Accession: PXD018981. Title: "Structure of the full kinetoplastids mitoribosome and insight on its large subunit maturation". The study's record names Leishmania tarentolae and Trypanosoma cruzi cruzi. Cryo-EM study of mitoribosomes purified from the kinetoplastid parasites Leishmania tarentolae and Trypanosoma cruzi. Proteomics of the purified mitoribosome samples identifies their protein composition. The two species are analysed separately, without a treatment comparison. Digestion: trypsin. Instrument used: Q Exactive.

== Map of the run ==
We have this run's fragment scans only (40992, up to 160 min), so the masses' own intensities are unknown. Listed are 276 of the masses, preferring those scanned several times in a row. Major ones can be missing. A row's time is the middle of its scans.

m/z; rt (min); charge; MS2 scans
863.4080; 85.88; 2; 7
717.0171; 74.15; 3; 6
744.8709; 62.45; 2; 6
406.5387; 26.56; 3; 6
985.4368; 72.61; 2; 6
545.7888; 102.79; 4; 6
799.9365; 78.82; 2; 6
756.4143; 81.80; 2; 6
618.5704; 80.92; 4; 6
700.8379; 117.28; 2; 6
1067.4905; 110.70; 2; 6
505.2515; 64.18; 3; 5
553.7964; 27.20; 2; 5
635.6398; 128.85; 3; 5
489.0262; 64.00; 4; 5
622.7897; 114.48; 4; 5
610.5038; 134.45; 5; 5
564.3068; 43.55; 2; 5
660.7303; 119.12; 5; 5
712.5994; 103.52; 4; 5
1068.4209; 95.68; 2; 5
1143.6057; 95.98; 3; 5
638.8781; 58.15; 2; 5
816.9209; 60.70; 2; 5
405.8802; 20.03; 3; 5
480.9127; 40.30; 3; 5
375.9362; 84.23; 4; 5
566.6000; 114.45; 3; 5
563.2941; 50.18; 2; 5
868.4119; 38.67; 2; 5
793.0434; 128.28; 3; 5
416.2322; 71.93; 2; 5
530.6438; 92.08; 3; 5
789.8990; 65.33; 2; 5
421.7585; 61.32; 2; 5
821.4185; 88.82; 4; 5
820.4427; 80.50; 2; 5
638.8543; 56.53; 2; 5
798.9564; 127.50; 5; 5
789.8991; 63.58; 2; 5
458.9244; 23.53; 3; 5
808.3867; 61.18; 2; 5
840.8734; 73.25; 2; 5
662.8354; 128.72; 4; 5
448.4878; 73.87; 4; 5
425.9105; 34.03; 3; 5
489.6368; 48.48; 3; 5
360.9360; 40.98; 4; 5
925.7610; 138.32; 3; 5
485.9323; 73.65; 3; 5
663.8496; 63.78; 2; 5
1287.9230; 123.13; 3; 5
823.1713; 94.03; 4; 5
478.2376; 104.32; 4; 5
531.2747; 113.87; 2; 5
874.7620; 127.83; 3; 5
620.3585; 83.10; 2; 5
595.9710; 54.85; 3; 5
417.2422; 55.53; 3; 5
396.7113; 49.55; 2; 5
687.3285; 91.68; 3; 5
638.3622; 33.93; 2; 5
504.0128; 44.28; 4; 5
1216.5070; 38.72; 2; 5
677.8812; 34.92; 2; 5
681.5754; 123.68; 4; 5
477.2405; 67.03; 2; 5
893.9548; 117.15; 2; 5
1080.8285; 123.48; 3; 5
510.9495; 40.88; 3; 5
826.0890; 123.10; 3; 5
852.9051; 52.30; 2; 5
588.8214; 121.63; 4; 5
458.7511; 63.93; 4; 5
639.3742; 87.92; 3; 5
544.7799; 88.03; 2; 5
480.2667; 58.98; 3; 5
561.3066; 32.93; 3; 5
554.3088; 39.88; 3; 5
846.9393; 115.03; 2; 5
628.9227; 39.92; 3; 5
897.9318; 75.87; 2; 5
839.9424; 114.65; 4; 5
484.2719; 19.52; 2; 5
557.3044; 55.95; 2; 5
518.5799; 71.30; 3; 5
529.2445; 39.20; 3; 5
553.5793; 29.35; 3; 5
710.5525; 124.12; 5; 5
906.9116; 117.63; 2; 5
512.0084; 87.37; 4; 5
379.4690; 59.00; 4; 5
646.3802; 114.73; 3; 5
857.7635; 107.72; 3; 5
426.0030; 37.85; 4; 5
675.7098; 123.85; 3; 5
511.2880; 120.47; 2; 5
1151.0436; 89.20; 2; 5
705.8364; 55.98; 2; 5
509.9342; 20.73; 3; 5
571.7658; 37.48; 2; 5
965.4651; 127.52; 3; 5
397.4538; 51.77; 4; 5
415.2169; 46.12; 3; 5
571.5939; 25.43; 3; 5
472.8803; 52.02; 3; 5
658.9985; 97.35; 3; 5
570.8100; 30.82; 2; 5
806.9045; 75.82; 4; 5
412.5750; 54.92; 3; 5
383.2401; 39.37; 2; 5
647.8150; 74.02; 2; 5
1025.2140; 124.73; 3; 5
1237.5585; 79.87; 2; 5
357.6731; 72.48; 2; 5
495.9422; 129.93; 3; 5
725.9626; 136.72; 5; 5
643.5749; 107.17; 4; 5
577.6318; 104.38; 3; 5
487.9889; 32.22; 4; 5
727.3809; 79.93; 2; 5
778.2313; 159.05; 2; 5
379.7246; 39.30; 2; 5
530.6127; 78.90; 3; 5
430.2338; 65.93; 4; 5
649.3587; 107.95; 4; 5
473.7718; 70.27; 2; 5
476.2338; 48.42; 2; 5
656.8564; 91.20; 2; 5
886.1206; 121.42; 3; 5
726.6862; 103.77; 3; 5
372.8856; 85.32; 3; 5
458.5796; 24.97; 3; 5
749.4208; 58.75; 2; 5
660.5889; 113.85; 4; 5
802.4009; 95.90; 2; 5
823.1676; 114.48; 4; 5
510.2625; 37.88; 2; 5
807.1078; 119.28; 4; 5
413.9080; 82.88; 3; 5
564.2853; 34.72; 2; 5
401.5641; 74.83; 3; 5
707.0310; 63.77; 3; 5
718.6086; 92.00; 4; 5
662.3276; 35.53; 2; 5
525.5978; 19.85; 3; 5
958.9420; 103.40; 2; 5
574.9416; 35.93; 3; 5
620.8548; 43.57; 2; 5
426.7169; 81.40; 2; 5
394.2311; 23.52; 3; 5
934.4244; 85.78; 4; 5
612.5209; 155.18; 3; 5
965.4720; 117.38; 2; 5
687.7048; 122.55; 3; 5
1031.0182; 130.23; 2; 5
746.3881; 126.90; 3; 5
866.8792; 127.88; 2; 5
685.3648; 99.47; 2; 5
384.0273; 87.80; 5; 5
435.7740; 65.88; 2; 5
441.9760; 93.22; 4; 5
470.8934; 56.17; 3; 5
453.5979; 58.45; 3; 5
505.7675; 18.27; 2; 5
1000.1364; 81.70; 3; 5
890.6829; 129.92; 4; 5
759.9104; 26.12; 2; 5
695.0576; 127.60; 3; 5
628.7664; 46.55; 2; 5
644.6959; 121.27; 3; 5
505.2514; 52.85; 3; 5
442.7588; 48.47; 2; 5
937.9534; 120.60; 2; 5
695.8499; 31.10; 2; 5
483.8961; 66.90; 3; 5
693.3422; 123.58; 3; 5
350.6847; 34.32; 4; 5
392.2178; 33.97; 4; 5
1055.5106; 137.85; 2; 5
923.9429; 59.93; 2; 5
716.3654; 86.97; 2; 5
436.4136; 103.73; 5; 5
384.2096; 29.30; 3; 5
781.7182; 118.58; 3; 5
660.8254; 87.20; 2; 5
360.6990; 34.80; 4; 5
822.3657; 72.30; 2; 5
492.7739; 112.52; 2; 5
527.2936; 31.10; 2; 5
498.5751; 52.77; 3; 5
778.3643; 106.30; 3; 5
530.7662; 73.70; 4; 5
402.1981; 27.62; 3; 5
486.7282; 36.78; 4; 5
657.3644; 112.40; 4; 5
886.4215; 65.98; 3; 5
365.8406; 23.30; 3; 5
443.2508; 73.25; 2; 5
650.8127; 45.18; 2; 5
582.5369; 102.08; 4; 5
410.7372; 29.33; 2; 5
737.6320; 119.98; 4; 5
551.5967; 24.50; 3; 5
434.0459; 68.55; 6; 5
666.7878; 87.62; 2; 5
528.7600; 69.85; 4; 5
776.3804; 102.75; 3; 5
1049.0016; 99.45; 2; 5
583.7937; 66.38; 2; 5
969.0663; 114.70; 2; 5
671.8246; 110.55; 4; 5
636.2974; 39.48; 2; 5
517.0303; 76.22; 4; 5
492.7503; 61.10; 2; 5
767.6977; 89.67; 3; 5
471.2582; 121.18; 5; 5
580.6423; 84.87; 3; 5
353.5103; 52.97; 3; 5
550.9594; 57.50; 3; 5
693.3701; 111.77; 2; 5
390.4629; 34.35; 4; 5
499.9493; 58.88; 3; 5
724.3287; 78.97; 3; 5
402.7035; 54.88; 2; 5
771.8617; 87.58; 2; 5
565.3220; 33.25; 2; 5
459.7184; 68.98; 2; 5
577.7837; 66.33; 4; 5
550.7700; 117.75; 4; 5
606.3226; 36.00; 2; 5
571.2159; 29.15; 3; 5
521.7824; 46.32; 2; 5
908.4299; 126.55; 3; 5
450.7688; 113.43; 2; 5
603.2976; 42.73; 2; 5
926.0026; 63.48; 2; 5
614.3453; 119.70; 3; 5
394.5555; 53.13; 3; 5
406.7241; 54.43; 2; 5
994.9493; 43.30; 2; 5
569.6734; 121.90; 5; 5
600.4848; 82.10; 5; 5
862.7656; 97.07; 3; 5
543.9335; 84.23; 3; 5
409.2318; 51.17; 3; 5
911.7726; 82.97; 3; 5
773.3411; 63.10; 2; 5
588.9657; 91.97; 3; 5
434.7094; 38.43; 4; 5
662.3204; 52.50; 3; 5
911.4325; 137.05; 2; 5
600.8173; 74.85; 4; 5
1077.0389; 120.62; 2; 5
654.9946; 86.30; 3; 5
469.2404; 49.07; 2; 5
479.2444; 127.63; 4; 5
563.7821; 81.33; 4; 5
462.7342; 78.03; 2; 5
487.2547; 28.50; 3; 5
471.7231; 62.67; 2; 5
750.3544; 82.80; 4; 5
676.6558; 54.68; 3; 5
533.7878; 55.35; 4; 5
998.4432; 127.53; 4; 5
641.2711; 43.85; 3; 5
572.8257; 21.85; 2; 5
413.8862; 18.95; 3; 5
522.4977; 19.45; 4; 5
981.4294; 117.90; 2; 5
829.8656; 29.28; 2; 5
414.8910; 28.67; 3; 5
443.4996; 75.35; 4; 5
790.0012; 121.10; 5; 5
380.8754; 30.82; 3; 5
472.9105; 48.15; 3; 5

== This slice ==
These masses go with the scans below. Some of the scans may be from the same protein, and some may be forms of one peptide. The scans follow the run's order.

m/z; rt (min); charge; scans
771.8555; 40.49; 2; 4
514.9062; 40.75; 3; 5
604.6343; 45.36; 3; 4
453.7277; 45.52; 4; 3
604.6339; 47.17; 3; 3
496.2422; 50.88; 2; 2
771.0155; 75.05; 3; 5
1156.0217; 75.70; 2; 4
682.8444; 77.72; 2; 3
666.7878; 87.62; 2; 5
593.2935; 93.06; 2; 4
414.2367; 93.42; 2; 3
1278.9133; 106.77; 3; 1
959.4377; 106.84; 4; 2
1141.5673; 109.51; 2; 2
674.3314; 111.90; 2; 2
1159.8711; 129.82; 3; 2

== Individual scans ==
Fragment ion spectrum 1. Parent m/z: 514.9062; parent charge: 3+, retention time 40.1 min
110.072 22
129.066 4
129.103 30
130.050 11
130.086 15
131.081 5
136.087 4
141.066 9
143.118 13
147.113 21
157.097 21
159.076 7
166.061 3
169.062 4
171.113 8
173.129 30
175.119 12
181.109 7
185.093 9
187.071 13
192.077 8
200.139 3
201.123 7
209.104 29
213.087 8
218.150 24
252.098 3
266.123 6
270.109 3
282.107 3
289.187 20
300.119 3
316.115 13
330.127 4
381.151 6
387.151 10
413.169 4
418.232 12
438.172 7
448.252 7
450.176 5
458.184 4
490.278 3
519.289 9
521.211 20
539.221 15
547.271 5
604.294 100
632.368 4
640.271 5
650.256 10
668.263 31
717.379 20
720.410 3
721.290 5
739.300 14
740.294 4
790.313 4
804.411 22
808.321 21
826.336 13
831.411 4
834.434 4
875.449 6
Sequence: AHGDGTEASLGEEAAK (near certain)
Source protein: Uncharacterized protein (LtaPh_0503500, A0A640K7X8)
Interpreted peaks:
147.113  y1
218.150  y2
289.187  y3
418.232  y4
547.271  y5
604.294  y6
717.379  y7
804.411  y8
875.449  y9
209.104  b2
266.123  b3
381.151  b4
438.172  b5
539.221  b6
668.263  b7
739.300  b8
826.336  b9
129.103  y1-H2O
130.086  y1-NH3
200.139  y2-H2O
201.123  y2-NH3
521.211  b6-H2O
650.256  b7-H2O
721.290  b8-H2O
808.321  b9-H2O
181.109  a2
640.271  a7
131.081  internal GT-CO
141.066  internal GT-H2O
143.118  internal LG-CO
159.076  internal GT
169.062  internal GE-H2O
171.113  internal LG
187.071  internal GE
316.115  internal GEE
330.127  internal EEA
387.151  internal GEEA
110.072  H immonium

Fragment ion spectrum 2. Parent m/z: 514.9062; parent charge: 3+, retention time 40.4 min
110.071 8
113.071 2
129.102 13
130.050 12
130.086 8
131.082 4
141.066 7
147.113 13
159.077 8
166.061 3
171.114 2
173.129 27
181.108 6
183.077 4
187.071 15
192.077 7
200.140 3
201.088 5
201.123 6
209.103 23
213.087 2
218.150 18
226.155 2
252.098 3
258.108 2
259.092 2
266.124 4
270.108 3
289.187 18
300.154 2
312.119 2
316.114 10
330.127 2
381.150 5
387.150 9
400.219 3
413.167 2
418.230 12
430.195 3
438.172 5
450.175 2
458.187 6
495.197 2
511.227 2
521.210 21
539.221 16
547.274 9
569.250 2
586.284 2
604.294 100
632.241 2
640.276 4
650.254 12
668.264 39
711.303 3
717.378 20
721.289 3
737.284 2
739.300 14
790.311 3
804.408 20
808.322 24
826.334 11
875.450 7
Same precursor as scan 1 and at about the same time. Shared peaks include scan 1's y2, y3, y4, y5, y6, y7, y8 and y9.
Sequence: AHGDGTEASLGEEAAK (near certain)
Source protein: Uncharacterized protein (LtaPh_0503500, A0A640K7X8)
Interpreted peaks:
147.113  y1
218.150  y2
289.187  y3
418.230  y4
547.274  y5
604.294  y6
717.378  y7
804.408  y8
875.450  y9
209.103  b2
266.124  b3
381.150  b4
438.172  b5
539.221  b6
668.264  b7
739.300  b8
826.334  b9
129.102  y1-H2O
130.086  y1-NH3
200.140  y2-H2O
201.123  y2-NH3
400.219  y4-H2O
586.284  y6-H2O
521.210  b6-H2O
650.254  b7-H2O
721.289  b8-H2O
808.322  b9-H2O
181.108  a2
511.227  a6
711.303  a8
131.082  internal GT-CO
141.066  internal GT-H2O
159.077  internal GT
171.114  internal LG
183.077  internal EA-H2O
187.071  internal GE
201.088  internal EA
259.092  internal EE
300.154  internal LGE
312.119  internal EEA-H2O
316.114  internal GEE
330.127  internal EEA
387.150  internal GEEA
110.071  H immonium

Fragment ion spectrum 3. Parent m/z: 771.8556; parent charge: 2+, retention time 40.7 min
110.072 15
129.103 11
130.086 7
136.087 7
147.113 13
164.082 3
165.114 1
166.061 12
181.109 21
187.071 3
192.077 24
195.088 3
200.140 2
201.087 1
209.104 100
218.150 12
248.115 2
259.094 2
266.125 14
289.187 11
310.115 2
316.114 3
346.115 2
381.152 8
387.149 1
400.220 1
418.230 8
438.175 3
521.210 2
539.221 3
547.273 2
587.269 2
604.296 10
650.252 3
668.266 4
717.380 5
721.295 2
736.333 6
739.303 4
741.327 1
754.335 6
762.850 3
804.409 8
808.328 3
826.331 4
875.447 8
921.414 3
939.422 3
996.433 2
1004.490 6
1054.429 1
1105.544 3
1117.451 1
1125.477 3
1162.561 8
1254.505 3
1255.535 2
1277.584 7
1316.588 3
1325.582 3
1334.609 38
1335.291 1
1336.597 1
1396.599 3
Same neutral mass as scan 1, at another charge. Recurring here: that scan's y2, y3, y4, y5, y6, y7, y8 and y9.
Sequence: AHGDGTEASLGEEAAK (near certain)
Source protein: Uncharacterized protein (LtaPh_0503500, A0A640K7X8)
Interpreted peaks:
147.113  y1
218.150  y2
289.187  y3
418.230  y4
547.273  y5
604.296  y6
717.380  y7
804.409  y8
875.447  y9
1004.490  y10
1105.544  y11
1162.561  y12
1277.584  y13
1334.609  y14
736.333  y15 2+
209.104  b2
266.125  b3
381.152  b4
438.175  b5
539.221  b6
668.266  b7
739.303  b8
826.331  b9
939.422  b10
996.433  b11
1125.477  b12
1396.599  b15
129.103  y1-H2O
130.086  y1-NH3
200.140  y2-H2O
400.220  y4-H2O
587.269  y6-NH3
1316.588  y14-H2O
248.115  b3-H2O
521.210  b6-H2O
650.252  b7-H2O
721.295  b8-H2O
808.328  b9-H2O
921.414  b10-H2O
181.109  a2
762.850  precursor-H2O 2+
187.071  internal GE
195.088  internal HG
201.087  internal EA
259.094  internal EE
310.115  internal HGD
316.114  internal GEE
387.149  internal GEEA
110.072  H immonium

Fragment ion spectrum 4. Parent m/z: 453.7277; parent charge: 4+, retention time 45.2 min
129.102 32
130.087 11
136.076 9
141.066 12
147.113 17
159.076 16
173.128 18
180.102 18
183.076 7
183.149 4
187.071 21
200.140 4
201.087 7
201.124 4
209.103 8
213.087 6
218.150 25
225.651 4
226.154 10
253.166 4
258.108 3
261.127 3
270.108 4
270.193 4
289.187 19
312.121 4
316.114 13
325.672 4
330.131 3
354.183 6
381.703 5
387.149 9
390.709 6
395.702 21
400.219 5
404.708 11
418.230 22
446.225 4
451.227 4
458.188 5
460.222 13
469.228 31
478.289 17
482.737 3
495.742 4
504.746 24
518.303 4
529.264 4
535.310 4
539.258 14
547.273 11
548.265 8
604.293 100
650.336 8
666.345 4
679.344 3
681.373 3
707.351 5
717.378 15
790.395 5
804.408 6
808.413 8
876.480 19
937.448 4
Compared with scan 1, this peptide measures about 269.18 Da heavier. The peaks in common include that scan's y1, y2, y3, y4, y5, y6, y7 and y8. Shifted by that mass: scan 1's b2 to 478.289 (b4 here), b3 to 535.310 (b5 here), b4 to 650.336 (b6 here), b6 to 808.413 (b8 here), b7 to 937.448 (b9 here).
Sequence: LRAHGDGTEASLGEEAAK (near certain)
Source protein: Uncharacterized protein (LtaPh_0503500, A0A640K7X8)
Interpreted peaks:
147.113  y1
218.150  y2
289.187  y3
418.230  y4
547.273  y5
604.293  y6
717.378  y7
804.408  y8
270.193  b2
478.289  b4
535.310  b5
650.336  b6
325.672  b6 2+
354.183  b7 2+
808.413  b8
404.708  b8 2+
937.448  b9
469.228  b9 2+
504.746  b10 2+
548.265  b11 2+
129.102  y1-H2O
130.087  y1-NH3
200.140  y2-H2O
201.124  y2-NH3
400.219  y4-H2O
529.264  y5-H2O
253.166  b2-NH3
790.395  b8-H2O
395.702  b8-H2O 2+
460.222  b9-H2O 2+
495.742  b10-H2O 2+
539.258  b11-H2O 2+
141.066  internal GT-H2O
159.076  internal GT
183.076  internal EA-H2O
187.071  internal GE
201.087  internal EA
209.103  internal AH
312.121  internal EEA-H2O
316.114  internal GEE
330.131  internal EEA
387.149  internal GEEA

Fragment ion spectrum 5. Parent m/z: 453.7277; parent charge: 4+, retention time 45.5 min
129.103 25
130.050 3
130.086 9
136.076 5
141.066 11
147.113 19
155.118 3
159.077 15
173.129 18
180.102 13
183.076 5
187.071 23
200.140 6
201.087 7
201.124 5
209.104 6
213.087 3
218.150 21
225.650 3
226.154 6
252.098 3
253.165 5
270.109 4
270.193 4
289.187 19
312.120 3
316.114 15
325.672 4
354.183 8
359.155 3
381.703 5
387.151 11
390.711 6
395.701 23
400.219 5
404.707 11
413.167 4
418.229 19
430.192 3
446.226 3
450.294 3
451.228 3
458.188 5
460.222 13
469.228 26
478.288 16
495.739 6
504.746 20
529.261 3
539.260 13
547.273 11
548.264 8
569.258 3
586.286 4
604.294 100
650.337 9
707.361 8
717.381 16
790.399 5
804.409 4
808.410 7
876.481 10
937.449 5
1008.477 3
The same precursor as scan 4 and at about the same time. Shared peaks include that scan's y1, y2, y3, y4, y5, y6, y7 and y8.
Sequence: LRAHGDGTEASLGEEAAK (near certain)
Source protein: Uncharacterized protein (LtaPh_0503500, A0A640K7X8)
Interpreted peaks:
147.113  y1
218.150  y2
289.187  y3
418.229  y4
547.273  y5
604.294  y6
717.381  y7
804.409  y8
270.193  b2
478.288  b4
650.337  b6
325.672  b6 2+
707.361  b7
354.183  b7 2+
808.410  b8
404.707  b8 2+
937.449  b9
469.228  b9 2+
1008.477  b10
504.746  b10 2+
548.264  b11 2+
129.103  y1-H2O
130.086  y1-NH3
200.140  y2-H2O
201.124  y2-NH3
400.219  y4-H2O
529.261  y5-H2O
586.286  y6-H2O
253.165  b2-NH3
790.399  b8-H2O
395.701  b8-H2O 2+
460.222  b9-H2O 2+
495.739  b10-H2O 2+
539.260  b11-H2O 2+
450.294  a4
141.066  internal GT-H2O
159.077  internal GT
183.076  internal EA-H2O
187.071  internal GE
201.087  internal EA
209.104  internal AH
316.114  internal GEE
359.155  internal GTEA
387.151  internal GEEA

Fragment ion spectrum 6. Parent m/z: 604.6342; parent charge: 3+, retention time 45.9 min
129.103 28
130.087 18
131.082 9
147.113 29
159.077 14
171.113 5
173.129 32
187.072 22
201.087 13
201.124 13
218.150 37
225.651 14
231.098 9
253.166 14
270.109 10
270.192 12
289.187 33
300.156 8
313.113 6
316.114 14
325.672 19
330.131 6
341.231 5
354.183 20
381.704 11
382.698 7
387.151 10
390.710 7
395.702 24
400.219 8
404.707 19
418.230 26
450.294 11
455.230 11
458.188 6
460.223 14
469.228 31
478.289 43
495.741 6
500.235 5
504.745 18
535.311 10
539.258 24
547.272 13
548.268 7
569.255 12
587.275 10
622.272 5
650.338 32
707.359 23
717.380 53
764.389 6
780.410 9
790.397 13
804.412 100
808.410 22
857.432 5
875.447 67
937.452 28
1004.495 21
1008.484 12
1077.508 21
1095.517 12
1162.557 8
The same neutral mass as scan 4, at another charge. Shared peaks include that scan's b11 2+, y1, y2, y3, y4, y5, y7 and y8.
Sequence: LRAHGDGTEASLGEEAAK (near certain)
Source protein: Uncharacterized protein (LtaPh_0503500, A0A640K7X8)
Interpreted peaks:
147.113  y1
218.150  y2
289.187  y3
418.230  y4
547.272  y5
717.380  y7
804.412  y8
875.447  y9
1004.495  y10
1162.557  y12
270.192  b2
341.231  b3
478.289  b4
535.311  b5
650.338  b6
325.672  b6 2+
707.359  b7
354.183  b7 2+
808.410  b8
404.707  b8 2+
937.452  b9
469.228  b9 2+
1008.484  b10
504.745  b10 2+
1095.517  b11
548.268  b11 2+
129.103  y1-H2O
130.087  y1-NH3
201.124  y2-NH3
400.219  y4-H2O
857.432  y9-H2O
253.166  b2-NH3
790.397  b8-H2O
395.702  b8-H2O 2+
460.223  b9-H2O 2+
495.741  b10-H2O 2+
1077.508  b11-H2O
539.258  b11-H2O 2+
450.294  a4
780.410  a8
131.082  internal GT-CO
159.077  internal GT
171.113  internal LG
187.072  internal GE
201.087  internal EA
231.098  internal TE
300.156  internal LGE
316.114  internal GEE
330.131  internal EEA
387.151  internal GEEA

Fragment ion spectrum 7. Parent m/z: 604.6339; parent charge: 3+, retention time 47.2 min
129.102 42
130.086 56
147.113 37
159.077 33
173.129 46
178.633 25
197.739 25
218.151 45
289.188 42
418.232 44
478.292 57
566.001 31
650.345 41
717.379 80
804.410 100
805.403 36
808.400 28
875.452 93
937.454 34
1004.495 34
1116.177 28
The same precursor as scan 6. Shared peaks include scan 6's y1, y2, y3, y4, y7, y8, y9 and y10.
Sequence: LRAHGDGTEASLGEEAAK (near certain)
Source protein: Uncharacterized protein (LtaPh_0503500, A0A640K7X8)
Interpreted peaks:
147.113  y1
218.151  y2
289.188  y3
418.232  y4
717.379  y7
804.410  y8
875.452  y9
1004.495  y10
478.292  b4
650.345  b6
937.454  b9
129.102  y1-H2O
130.086  y1-NH3
159.077  internal GT

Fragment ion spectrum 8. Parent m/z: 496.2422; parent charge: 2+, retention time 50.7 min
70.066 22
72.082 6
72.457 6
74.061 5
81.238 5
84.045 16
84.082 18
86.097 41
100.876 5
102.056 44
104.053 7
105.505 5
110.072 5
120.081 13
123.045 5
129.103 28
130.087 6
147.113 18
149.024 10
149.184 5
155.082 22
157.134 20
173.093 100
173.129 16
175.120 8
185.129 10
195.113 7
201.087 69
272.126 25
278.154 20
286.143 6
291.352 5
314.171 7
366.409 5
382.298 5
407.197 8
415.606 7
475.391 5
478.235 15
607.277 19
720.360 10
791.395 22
Sequence: AEAIEAEMK (near certain)
Source protein: Uncharacterized protein (LtaPh_0503500, A0A640K7X8)
Interpreted peaks:
147.113  y1
278.154  y2
407.197  y3
478.235  y4
607.277  y5
720.360  y6
791.395  y7
201.087  b2
272.126  b3
129.103  y1-H2O
130.087  y1-NH3
173.093  a2
157.134  internal AI-CO
185.129  internal AI
314.171  internal EAI
84.045  E-H2O immonium
84.082  K-NH3 immonium
86.097  L/I immonium
102.056  E immonium
104.053  M immonium

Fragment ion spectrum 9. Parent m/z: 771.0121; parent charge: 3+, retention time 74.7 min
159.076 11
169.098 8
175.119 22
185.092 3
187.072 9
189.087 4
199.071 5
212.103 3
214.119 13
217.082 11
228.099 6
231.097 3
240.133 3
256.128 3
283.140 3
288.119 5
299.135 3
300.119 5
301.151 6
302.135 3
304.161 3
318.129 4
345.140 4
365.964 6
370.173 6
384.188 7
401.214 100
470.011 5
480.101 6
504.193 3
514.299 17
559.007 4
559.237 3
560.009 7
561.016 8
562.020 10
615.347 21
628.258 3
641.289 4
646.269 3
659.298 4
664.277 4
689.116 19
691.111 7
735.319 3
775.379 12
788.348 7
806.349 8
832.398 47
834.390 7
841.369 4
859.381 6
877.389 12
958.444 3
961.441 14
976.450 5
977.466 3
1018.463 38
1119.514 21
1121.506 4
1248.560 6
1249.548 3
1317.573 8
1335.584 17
Sequence: AAASSSTTEAVSETGEGC[Carbamidomethyl]TLPER (very likely)
Source protein: Uncharacterized protein (LtaPh_0503500, A0A640K7X8)
Interpreted peaks:
175.119  y1
304.161  y2
401.214  y3
514.299  y4
615.347  y5
775.379  y6
832.398  y7
961.441  y8
1018.463  y9
1119.514  y10
1248.560  y11
1335.584  y12
214.119  b3
301.151  b4
806.349  b9
877.389  b10
976.450  b11
384.188  y3-NH3
1317.573  y12-H2O
283.140  b4-H2O
370.173  b5-H2O
659.298  b8-H2O
788.348  b9-H2O
859.381  b10-H2O
958.444  b11-H2O
159.076  internal AS
187.072  internal GE
189.087  internal ST
199.071  internal SE-H2O
217.082  internal SE
231.097  internal TE
288.119  internal ETG
300.119  internal SET-H2O
302.135  internal TEA
318.129  internal SET
345.140  internal TGEG

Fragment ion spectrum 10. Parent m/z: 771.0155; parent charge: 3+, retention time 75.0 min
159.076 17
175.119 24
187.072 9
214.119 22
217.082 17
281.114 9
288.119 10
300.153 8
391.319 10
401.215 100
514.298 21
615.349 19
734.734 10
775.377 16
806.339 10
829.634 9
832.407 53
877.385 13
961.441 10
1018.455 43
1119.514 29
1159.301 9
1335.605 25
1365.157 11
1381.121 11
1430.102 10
The same precursor as scan 9 and at about the same time. Shared peaks include scan 9's y4, y5, y6, y7, y8, y9, y10 and y12.
Sequence: AAASSSTTEAVSETGEGC[Carbamidomethyl]TLPER (near certain)
Source protein: Uncharacterized protein (LtaPh_0503500, A0A640K7X8)
Interpreted peaks:
175.119  y1
401.215  y3
514.298  y4
615.349  y5
775.377  y6
832.407  y7
961.441  y8
1018.455  y9
1119.514  y10
1335.605  y12
214.119  b3
806.339  b9
877.385  b10
159.076  internal AS
187.072  internal GE
217.082  internal SE
288.119  internal ETG

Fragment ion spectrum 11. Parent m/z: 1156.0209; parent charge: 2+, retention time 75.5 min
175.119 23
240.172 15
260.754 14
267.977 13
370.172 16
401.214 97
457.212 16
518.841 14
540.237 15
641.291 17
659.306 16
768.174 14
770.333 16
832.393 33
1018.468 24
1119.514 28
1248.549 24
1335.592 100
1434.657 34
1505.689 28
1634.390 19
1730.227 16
Same neutral mass as scan 10, in a different charge state and at about the same time. Shared peaks include that scan's y1, y3, y7, y9, y10 and y12.
Sequence: AAASSSTTEAVSETGEGC[Carbamidomethyl]TLPER (very likely)
Source protein: Uncharacterized protein (LtaPh_0503500, A0A640K7X8)
Interpreted peaks:
175.119  y1
401.214  y3
832.393  y7
1018.468  y9
1119.514  y10
1248.549  y11
1335.592  y12
1434.657  y13
1505.689  y14
370.172  b5-H2O
457.212  b6-H2O
659.306  b8-H2O

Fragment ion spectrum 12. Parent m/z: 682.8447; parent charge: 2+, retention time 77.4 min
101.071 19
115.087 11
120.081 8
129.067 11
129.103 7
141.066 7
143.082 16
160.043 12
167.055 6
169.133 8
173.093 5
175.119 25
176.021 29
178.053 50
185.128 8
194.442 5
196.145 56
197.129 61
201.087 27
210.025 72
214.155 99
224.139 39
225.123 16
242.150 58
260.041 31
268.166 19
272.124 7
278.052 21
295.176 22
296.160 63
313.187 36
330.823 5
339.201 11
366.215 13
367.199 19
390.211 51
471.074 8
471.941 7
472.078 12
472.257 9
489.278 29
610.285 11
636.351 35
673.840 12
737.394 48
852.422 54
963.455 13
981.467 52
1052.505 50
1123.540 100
Sequence: QLAAEDTFVSQR (near certain)
Source protein: Uncharacterized protein (LtaPh_0503500, A0A640K7X8)
Interpreted peaks:
175.119  y1
390.211  y3
489.278  y4
636.351  y5
737.394  y6
852.422  y7
981.467  y8
1052.505  y9
1123.540  y10
242.150  b2
313.187  b3
472.257  y4-NH3
963.455  y8-H2O
224.139  b2-H2O
225.123  b2-NH3
295.176  b3-H2O
296.160  b3-NH3
366.215  b4-H2O
367.199  b4-NH3
610.285  b6-H2O
101.071  a1
214.155  a2
673.840  precursor-H2O 2+
115.087  internal AA-CO
143.082  internal AA
173.093  internal AE-CO
185.128  internal LA
201.087  internal AE
272.124  internal AAE
120.081  F immonium

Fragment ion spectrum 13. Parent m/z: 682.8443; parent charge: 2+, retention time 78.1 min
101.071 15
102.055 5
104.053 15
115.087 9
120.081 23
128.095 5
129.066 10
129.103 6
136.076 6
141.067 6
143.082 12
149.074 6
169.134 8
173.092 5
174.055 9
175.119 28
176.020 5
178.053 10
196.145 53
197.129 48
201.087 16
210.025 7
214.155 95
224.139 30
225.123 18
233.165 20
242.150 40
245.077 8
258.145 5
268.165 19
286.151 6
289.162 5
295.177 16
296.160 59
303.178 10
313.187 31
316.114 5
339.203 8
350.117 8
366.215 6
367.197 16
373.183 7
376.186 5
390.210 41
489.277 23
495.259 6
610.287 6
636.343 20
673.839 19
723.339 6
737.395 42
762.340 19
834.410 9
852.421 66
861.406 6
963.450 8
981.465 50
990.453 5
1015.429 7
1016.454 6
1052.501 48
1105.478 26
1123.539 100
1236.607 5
Same precursor as scan 12. The peaks in common include scan 12's y3, y4, y5, y6, y7, y8, y9 and y10.
Sequence: QLAAEDTFVSQR (near certain)
Source protein: Uncharacterized protein (LtaPh_0503500, A0A640K7X8)
Interpreted peaks:
175.119  y1
303.178  y2
390.210  y3
489.277  y4
636.343  y5
737.395  y6
852.421  y7
981.465  y8
1052.501  y9
1123.539  y10
242.150  b2
313.187  b3
286.151  y2-NH3
373.183  y3-NH3
834.410  y7-H2O
963.450  y8-H2O
224.139  b2-H2O
225.123  b2-NH3
295.177  b3-H2O
296.160  b3-NH3
366.215  b4-H2O
367.197  b4-NH3
495.259  b5-H2O
610.287  b6-H2O
101.071  a1
214.155  a2
673.839  precursor-H2O 2+
115.087  internal AA-CO
143.082  internal AA
173.092  internal AE-CO
201.087  internal AE
245.077  internal ED
316.114  internal AED
102.055  E immonium
120.081  F immonium

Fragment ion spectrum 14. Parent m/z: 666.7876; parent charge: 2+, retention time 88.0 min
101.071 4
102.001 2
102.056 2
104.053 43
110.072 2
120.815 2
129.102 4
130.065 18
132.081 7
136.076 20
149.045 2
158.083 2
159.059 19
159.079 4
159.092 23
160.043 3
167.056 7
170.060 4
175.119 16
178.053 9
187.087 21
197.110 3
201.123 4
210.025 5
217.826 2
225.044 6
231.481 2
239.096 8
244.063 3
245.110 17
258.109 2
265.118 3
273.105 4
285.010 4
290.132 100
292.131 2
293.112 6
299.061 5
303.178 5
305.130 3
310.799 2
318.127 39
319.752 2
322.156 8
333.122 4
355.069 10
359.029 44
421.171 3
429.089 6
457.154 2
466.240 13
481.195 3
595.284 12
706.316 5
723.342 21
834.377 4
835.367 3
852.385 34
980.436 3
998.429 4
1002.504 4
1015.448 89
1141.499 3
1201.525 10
Sequence: MWYEQEYQR (near certain)
Source protein: Uncharacterized protein (LtaPh_0503500, A0A640K7X8)
Interpreted peaks:
175.119  y1
303.178  y2
466.240  y3
595.284  y4
723.342  y5
852.385  y6
1015.448  y7
1201.525  y8
318.127  b2
481.195  b3
706.316  y5-NH3
834.377  y6-H2O
998.429  y7-NH3
290.132  a2
258.109  internal EQ
265.118  internal YE-CO
292.131  internal YQ
293.112  internal YE
421.171  internal YEQ
101.071  Q immonium
102.056  E immonium
104.053  M immonium
136.076  Y immonium
159.092  W immonium

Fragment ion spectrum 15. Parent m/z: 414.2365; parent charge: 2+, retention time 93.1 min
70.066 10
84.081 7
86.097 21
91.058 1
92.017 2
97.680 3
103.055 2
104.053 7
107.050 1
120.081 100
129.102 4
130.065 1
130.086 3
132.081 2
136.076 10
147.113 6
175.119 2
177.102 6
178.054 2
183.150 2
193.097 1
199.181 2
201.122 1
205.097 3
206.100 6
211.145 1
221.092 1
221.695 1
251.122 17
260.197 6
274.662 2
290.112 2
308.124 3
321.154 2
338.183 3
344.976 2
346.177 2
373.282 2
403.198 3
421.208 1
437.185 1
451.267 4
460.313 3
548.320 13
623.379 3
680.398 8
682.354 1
Sequence: FGYSLLK (near certain)
Source protein: Uncharacterized protein (LtaPh_0503500, A0A640K7X8)
Interpreted peaks:
147.113  y1
260.197  y2
373.282  y3
460.313  y4
623.379  y5
680.398  y6
205.097  b2
129.102  y1-H2O
130.086  y1-NH3
437.185  b4-H2O
177.102  a2
193.097  internal GY-CO
201.122  internal SL
221.092  internal GY
290.112  internal GYS-H2O
308.124  internal GYS
421.208  internal GYSL
84.081  K-NH3 immonium
86.097  L/I immonium
120.081  F immonium
136.076  Y immonium

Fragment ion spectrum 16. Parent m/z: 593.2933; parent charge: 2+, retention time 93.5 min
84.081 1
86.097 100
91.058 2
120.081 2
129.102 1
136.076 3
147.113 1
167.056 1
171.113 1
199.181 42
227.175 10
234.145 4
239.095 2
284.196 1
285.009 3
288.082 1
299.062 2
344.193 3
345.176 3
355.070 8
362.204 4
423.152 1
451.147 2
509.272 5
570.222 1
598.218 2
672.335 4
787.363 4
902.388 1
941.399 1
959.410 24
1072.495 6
Sequence: ILGDDYFQSK (near certain)
Source protein: Uncharacterized protein (LtaPh_0503500, A0A640K7X8)
Interpreted peaks:
147.113  y1
234.145  y2
362.204  y3
509.272  y4
672.335  y5
787.363  y6
902.388  y7
959.410  y8
1072.495  y9
227.175  b2
284.196  b3
129.102  y1-H2O
344.193  y3-H2O
345.176  y3-NH3
941.399  y8-H2O
199.181  a2
171.113  internal LG
288.082  internal GDD
451.147  internal GDDY
84.081  K-NH3 immonium
86.097  L/I immonium
120.081  F immonium
136.076  Y immonium

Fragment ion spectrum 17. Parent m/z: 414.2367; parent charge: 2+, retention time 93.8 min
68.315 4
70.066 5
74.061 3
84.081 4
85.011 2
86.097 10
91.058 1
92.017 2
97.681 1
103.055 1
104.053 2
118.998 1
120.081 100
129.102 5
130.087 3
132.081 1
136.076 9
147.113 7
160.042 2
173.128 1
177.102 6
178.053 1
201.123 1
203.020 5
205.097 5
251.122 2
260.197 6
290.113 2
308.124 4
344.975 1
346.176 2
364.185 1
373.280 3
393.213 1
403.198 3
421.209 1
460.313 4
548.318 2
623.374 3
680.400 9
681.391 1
The same precursor as scan 15. Shared peaks include scan 15's b2, y1, y2, y3, y4, y5 and y6.
Sequence: FGYSLLK (near certain)
Source protein: Uncharacterized protein (LtaPh_0503500, A0A640K7X8)
Interpreted peaks:
147.113  y1
260.197  y2
373.280  y3
460.313  y4
623.374  y5
680.400  y6
205.097  b2
129.102  y1-H2O
130.087  y1-NH3
177.102  a2
173.128  internal SL-CO
201.123  internal SL
290.113  internal GYS-H2O
308.124  internal GYS
346.176  internal YSL-H2O
364.185  internal YSL
421.209  internal GYSL
84.081  K-NH3 immonium
86.097  L/I immonium
120.081  F immonium
136.076  Y immonium

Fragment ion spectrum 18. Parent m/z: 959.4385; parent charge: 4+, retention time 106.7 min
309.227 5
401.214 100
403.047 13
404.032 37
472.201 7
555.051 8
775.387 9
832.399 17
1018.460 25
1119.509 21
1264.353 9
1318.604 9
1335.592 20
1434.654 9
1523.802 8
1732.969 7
Against scan 11, this peptide measures about 1523.70 Da heavier. Shared peaks include scan 11's y3, y7, y9, y10, y12 and y13.
Sequence: AHGDGTEASLGEEAAKAAASSSTTEAVSETGEGC[Carbamidomethyl]TLPER (toss-up)
Source protein: Uncharacterized protein (LtaPh_0503500, A0A640K7X8), if the peptide is right
Interpreted peaks:
401.214  y3
832.399  y7
1018.460  y9
1119.509  y10
1335.592  y12
1434.654  y13

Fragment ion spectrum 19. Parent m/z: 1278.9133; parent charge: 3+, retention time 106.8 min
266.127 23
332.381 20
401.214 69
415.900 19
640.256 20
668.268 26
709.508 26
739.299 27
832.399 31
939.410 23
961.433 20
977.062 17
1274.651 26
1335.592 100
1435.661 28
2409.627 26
Compared with scan 11, the neutral mass is about 1523.69 Da heavier. Recurring here: scan 11's y3, y7 and y12.
Sequence: AHGDGTEASLGEEAAKAAASSSTTEAVSETGEGC[Carbamidomethyl]TLPER (toss-up)
Source protein: Uncharacterized protein (LtaPh_0503500, A0A640K7X8), if the peptide is right
Interpreted peaks:
401.214  y3
832.399  y7
961.433  y8
1335.592  y12
266.127  b3
668.268  b7
739.299  b8
939.410  b10

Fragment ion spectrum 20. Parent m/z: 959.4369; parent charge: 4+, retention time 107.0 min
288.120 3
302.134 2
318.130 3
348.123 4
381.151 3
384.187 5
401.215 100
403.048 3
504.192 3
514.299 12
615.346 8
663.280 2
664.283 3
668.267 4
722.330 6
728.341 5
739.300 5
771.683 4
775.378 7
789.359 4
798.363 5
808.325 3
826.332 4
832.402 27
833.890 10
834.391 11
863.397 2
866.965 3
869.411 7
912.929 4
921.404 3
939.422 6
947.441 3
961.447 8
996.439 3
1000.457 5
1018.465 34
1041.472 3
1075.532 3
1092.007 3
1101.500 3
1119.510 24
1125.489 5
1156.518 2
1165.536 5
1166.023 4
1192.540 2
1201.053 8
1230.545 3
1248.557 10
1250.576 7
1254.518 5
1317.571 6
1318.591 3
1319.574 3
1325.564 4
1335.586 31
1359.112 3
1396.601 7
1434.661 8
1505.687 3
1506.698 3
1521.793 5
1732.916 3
Against scan 11, this peptide measures about 1523.69 Da heavier. Shared peaks include that scan's y3, y7, y9, y10, y11, y12, y13 and y14.
Sequence: AHGDGTEASLGEEAAKAAASSSTTEAVSETGEGC[Carbamidomethyl]TLPER (near certain)
Source protein: Uncharacterized protein (LtaPh_0503500, A0A640K7X8)
Interpreted peaks:
401.215  y3
514.299  y4
615.346  y5
775.378  y6
832.402  y7
961.447  y8
1018.465  y9
1119.510  y10
1248.557  y11
1335.586  y12
1434.661  y13
1505.687  y14
381.151  b4
668.267  b7
739.300  b8
826.332  b9
939.422  b10
996.439  b11
1125.489  b12
1254.518  b13
1325.564  b14
663.280  b14 2+
1396.601  b15
798.363  b17 2+
833.890  b18 2+
869.411  b19 2+
912.929  b20 2+
1165.536  b25 2+
1201.053  b26 2+
1250.576  b27 2+
384.187  y3-NH3
1000.457  y9-H2O
1101.500  y10-H2O
1230.545  y11-H2O
1317.571  y12-H2O
808.325  b9-H2O
921.404  b10-H2O
1506.698  b16-H2O
789.359  b17-H2O 2+
947.441  b21-H2O 2+
1041.472  b23-H2O 2+
1092.007  b24-H2O 2+
1156.518  b25-H2O 2+
1192.540  b26-NH3 2+
288.120  internal GTE
302.134  internal TEA
318.130  internal SET
834.391  b18 2+ isotope

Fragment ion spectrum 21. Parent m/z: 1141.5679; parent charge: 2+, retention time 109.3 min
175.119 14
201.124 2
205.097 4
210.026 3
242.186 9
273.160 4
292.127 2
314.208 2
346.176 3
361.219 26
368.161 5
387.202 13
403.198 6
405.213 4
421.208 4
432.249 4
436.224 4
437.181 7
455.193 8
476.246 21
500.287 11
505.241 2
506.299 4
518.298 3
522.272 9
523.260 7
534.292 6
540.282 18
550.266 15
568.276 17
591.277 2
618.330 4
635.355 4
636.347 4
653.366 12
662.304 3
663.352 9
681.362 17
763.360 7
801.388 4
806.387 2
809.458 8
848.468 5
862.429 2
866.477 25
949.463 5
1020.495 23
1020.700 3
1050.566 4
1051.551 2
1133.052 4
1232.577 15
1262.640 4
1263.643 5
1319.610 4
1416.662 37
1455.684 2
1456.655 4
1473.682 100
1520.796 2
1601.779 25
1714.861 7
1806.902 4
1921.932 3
Compared with scan 17, the neutral mass is about 1454.66 Da heavier. Recurring here: that scan's b2. Moved by the same mass: scan 17's y1 to 1601.779 (y16 here), y2 to 1714.861 (y17 here).
Sequence: FGYSLLKGPSPDASVTADDSVR (near certain)
Source protein: Uncharacterized protein (LtaPh_0503500, A0A640K7X8)
Interpreted peaks:
175.119  y1
361.219  y3
476.246  y4
591.277  y5
662.304  y6
763.360  y7
862.429  y8
949.463  y9
1020.495  y10
1232.577  y12
1319.610  y13
1416.662  y14
1473.682  y15
1601.779  y16
801.388  y16 2+
1714.861  y17
205.097  b2
368.161  b3
455.193  b4
568.276  b5
681.362  b6
809.458  b7
866.477  b8
1050.566  b10
1262.640  b12
1806.902  b18
1921.932  b19
1455.684  y15-H2O
1456.655  y15-NH3
437.181  b4-H2O
550.266  b5-H2O
663.352  b6-H2O
848.468  b8-H2O
540.282  a5
653.366  a6
1133.052  precursor-NH3 2+
201.124  internal SL
242.186  internal LK
314.208  internal SLL
421.208  internal GYSL
1263.643  b12 isotope

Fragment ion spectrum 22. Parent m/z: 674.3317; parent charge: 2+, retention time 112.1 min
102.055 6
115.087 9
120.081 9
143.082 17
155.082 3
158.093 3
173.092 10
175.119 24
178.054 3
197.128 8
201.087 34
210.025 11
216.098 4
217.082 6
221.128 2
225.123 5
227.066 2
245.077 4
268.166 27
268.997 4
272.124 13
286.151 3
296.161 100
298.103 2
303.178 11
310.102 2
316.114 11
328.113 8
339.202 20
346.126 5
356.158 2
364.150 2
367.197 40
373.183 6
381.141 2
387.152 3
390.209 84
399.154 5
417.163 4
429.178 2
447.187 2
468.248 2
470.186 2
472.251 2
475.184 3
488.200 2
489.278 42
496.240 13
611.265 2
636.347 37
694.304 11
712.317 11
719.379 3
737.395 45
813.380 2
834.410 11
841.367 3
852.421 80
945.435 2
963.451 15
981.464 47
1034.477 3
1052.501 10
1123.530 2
Against scan 13, this peptide measures about 17.03 Da lighter. Recurring here: scan 13's y3, y4, y5, y6, y7, y8, y9 and y10. Shifted by that mass: that scan's b2 to 225.123, b3 to 296.161.
Sequence: [Gln->pyro-Glu]-QLAAEDTFVSQR (near certain)
Source protein: Uncharacterized protein (LtaPh_0503500, A0A640K7X8)
Interpreted peaks:
175.119  y1
303.178  y2
390.209  y3
489.278  y4
636.347  y5
737.395  y6
852.421  y7
981.464  y8
1052.501  y9
1123.530  y10
225.123  b2
296.161  b3
367.197  b4
496.240  b5
611.265  b6
712.317  b7
158.093  y1-NH3
286.151  y2-NH3
373.183  y3-NH3
472.251  y4-NH3
719.379  y6-H2O
834.410  y7-H2O
963.451  y8-H2O
694.304  b7-H2O
841.367  b8-H2O
197.128  a2
268.166  a3
339.202  a4
468.248  a5
115.087  internal AA-CO
143.082  internal AA
173.092  internal AE-CO
201.087  internal AE
216.098  internal SQ
217.082  internal DT
227.066  internal ED-H2O
245.077  internal ED
272.124  internal AAE
298.103  internal AED-H2O
316.114  internal AED
328.113  internal EDT-H2O
346.126  internal EDT
364.150  internal DTF
387.152  internal AAED
417.163  internal AEDT
102.055  E immonium
120.081  F immonium

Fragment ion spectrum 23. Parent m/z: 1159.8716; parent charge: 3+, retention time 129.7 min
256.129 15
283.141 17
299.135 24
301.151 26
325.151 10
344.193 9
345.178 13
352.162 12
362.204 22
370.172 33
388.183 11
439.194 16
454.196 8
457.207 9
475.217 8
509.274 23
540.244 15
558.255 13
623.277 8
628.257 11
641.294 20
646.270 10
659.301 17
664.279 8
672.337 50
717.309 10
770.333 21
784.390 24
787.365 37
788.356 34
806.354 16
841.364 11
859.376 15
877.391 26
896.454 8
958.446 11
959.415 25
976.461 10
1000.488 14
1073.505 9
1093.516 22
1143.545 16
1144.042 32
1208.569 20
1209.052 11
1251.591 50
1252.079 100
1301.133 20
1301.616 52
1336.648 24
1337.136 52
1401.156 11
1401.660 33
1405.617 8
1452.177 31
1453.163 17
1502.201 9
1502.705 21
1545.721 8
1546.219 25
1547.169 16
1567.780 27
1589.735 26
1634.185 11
Compared with scan 10, the neutral mass is about 1166.57 Da heavier. Shared peaks include scan 10's b9 and b10. Moved by the same mass: scan 10's y3 to 1567.780 (y13 here).
Sequence: AAASSSTTEAVSETGEGC[Carbamidomethyl]TLPERILGDDYFQSK (very likely)
Source protein: Uncharacterized protein (LtaPh_0503500, A0A640K7X8)
Interpreted peaks:
362.204  y3
509.274  y4
672.337  y5
787.365  y6
959.415  y8
1567.780  y13
784.390  y13 2+
1143.545  y20 2+
1251.591  y22 2+
1401.156  y25 2+
1502.201  y27 2+
1545.721  y28 2+
301.151  b4
388.183  b5
475.217  b6
806.354  b9
877.391  b10
976.461  b11
344.193  y3-H2O
345.178  y3-NH3
770.333  y6-NH3
283.141  b4-H2O
370.172  b5-H2O
457.207  b6-H2O
558.255  b7-H2O
659.301  b8-H2O
859.376  b10-H2O
958.446  b11-H2O
1144.042  y20 2+ isotope
1401.660  y25 2+ isotope
1502.705  y27 2+ isotope
1546.219  y28 2+ isotope

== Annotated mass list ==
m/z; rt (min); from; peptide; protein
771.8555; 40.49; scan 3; AHGDGTEASLGEEAAK; Uncharacterized protein (A0A640K7X8)
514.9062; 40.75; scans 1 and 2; AHGDGTEASLGEEAAK; Uncharacterized protein (A0A640K7X8)
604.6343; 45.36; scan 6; LRAHGDGTEASLGEEAAK; Uncharacterized protein (A0A640K7X8)
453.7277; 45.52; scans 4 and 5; LRAHGDGTEASLGEEAAK; Uncharacterized protein (A0A640K7X8)
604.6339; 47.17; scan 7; LRAHGDGTEASLGEEAAK; Uncharacterized protein (A0A640K7X8)
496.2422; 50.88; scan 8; AEAIEAEMK; Uncharacterized protein (A0A640K7X8)
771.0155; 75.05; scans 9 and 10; AAASSSTTEAVSETGEGC[Carbamidomethyl]TLPER; Uncharacterized protein (A0A640K7X8)
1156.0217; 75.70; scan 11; AAASSSTTEAVSETGEGC[Carbamidomethyl]TLPER; Uncharacterized protein (A0A640K7X8)
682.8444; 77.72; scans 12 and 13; QLAAEDTFVSQR; Uncharacterized protein (A0A640K7X8)
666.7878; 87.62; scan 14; MWYEQEYQR; Uncharacterized protein (A0A640K7X8)
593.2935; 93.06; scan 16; ILGDDYFQSK; Uncharacterized protein (A0A640K7X8)
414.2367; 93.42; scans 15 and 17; FGYSLLK; Uncharacterized protein (A0A640K7X8)
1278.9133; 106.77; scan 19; AHGDGTEASLGEEAAKAAASSSTTEAVSETGEGC[Carbamidomethyl]TLPER (uncertain); Uncharacterized protein (A0A640K7X8), if the peptide is right
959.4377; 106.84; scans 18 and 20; AHGDGTEASLGEEAAKAAASSSTTEAVSETGEGC[Carbamidomethyl]TLPER; Uncharacterized protein (A0A640K7X8)
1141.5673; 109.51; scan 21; FGYSLLKGPSPDASVTADDSVR; Uncharacterized protein (A0A640K7X8)
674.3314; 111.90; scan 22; [Gln->pyro-Glu]-QLAAEDTFVSQR; Uncharacterized protein (A0A640K7X8)
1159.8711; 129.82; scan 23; AAASSSTTEAVSETGEGC[Carbamidomethyl]TLPERILGDDYFQSK; Uncharacterized protein (A0A640K7X8)

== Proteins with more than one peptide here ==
- Scans 1, 2, 3, 4, 5, 6, 7, 8, 9, 10, 11, 12, 13, 14, 15, 16, 17, 20, 21, 22 and 23: 11 peptides of Uncharacterized protein (LtaPh_0503500, A0A640K7X8). These scans cover residues 116-136 and 142-223 of its 375 residues. Scans 18 and 19 may belong here too.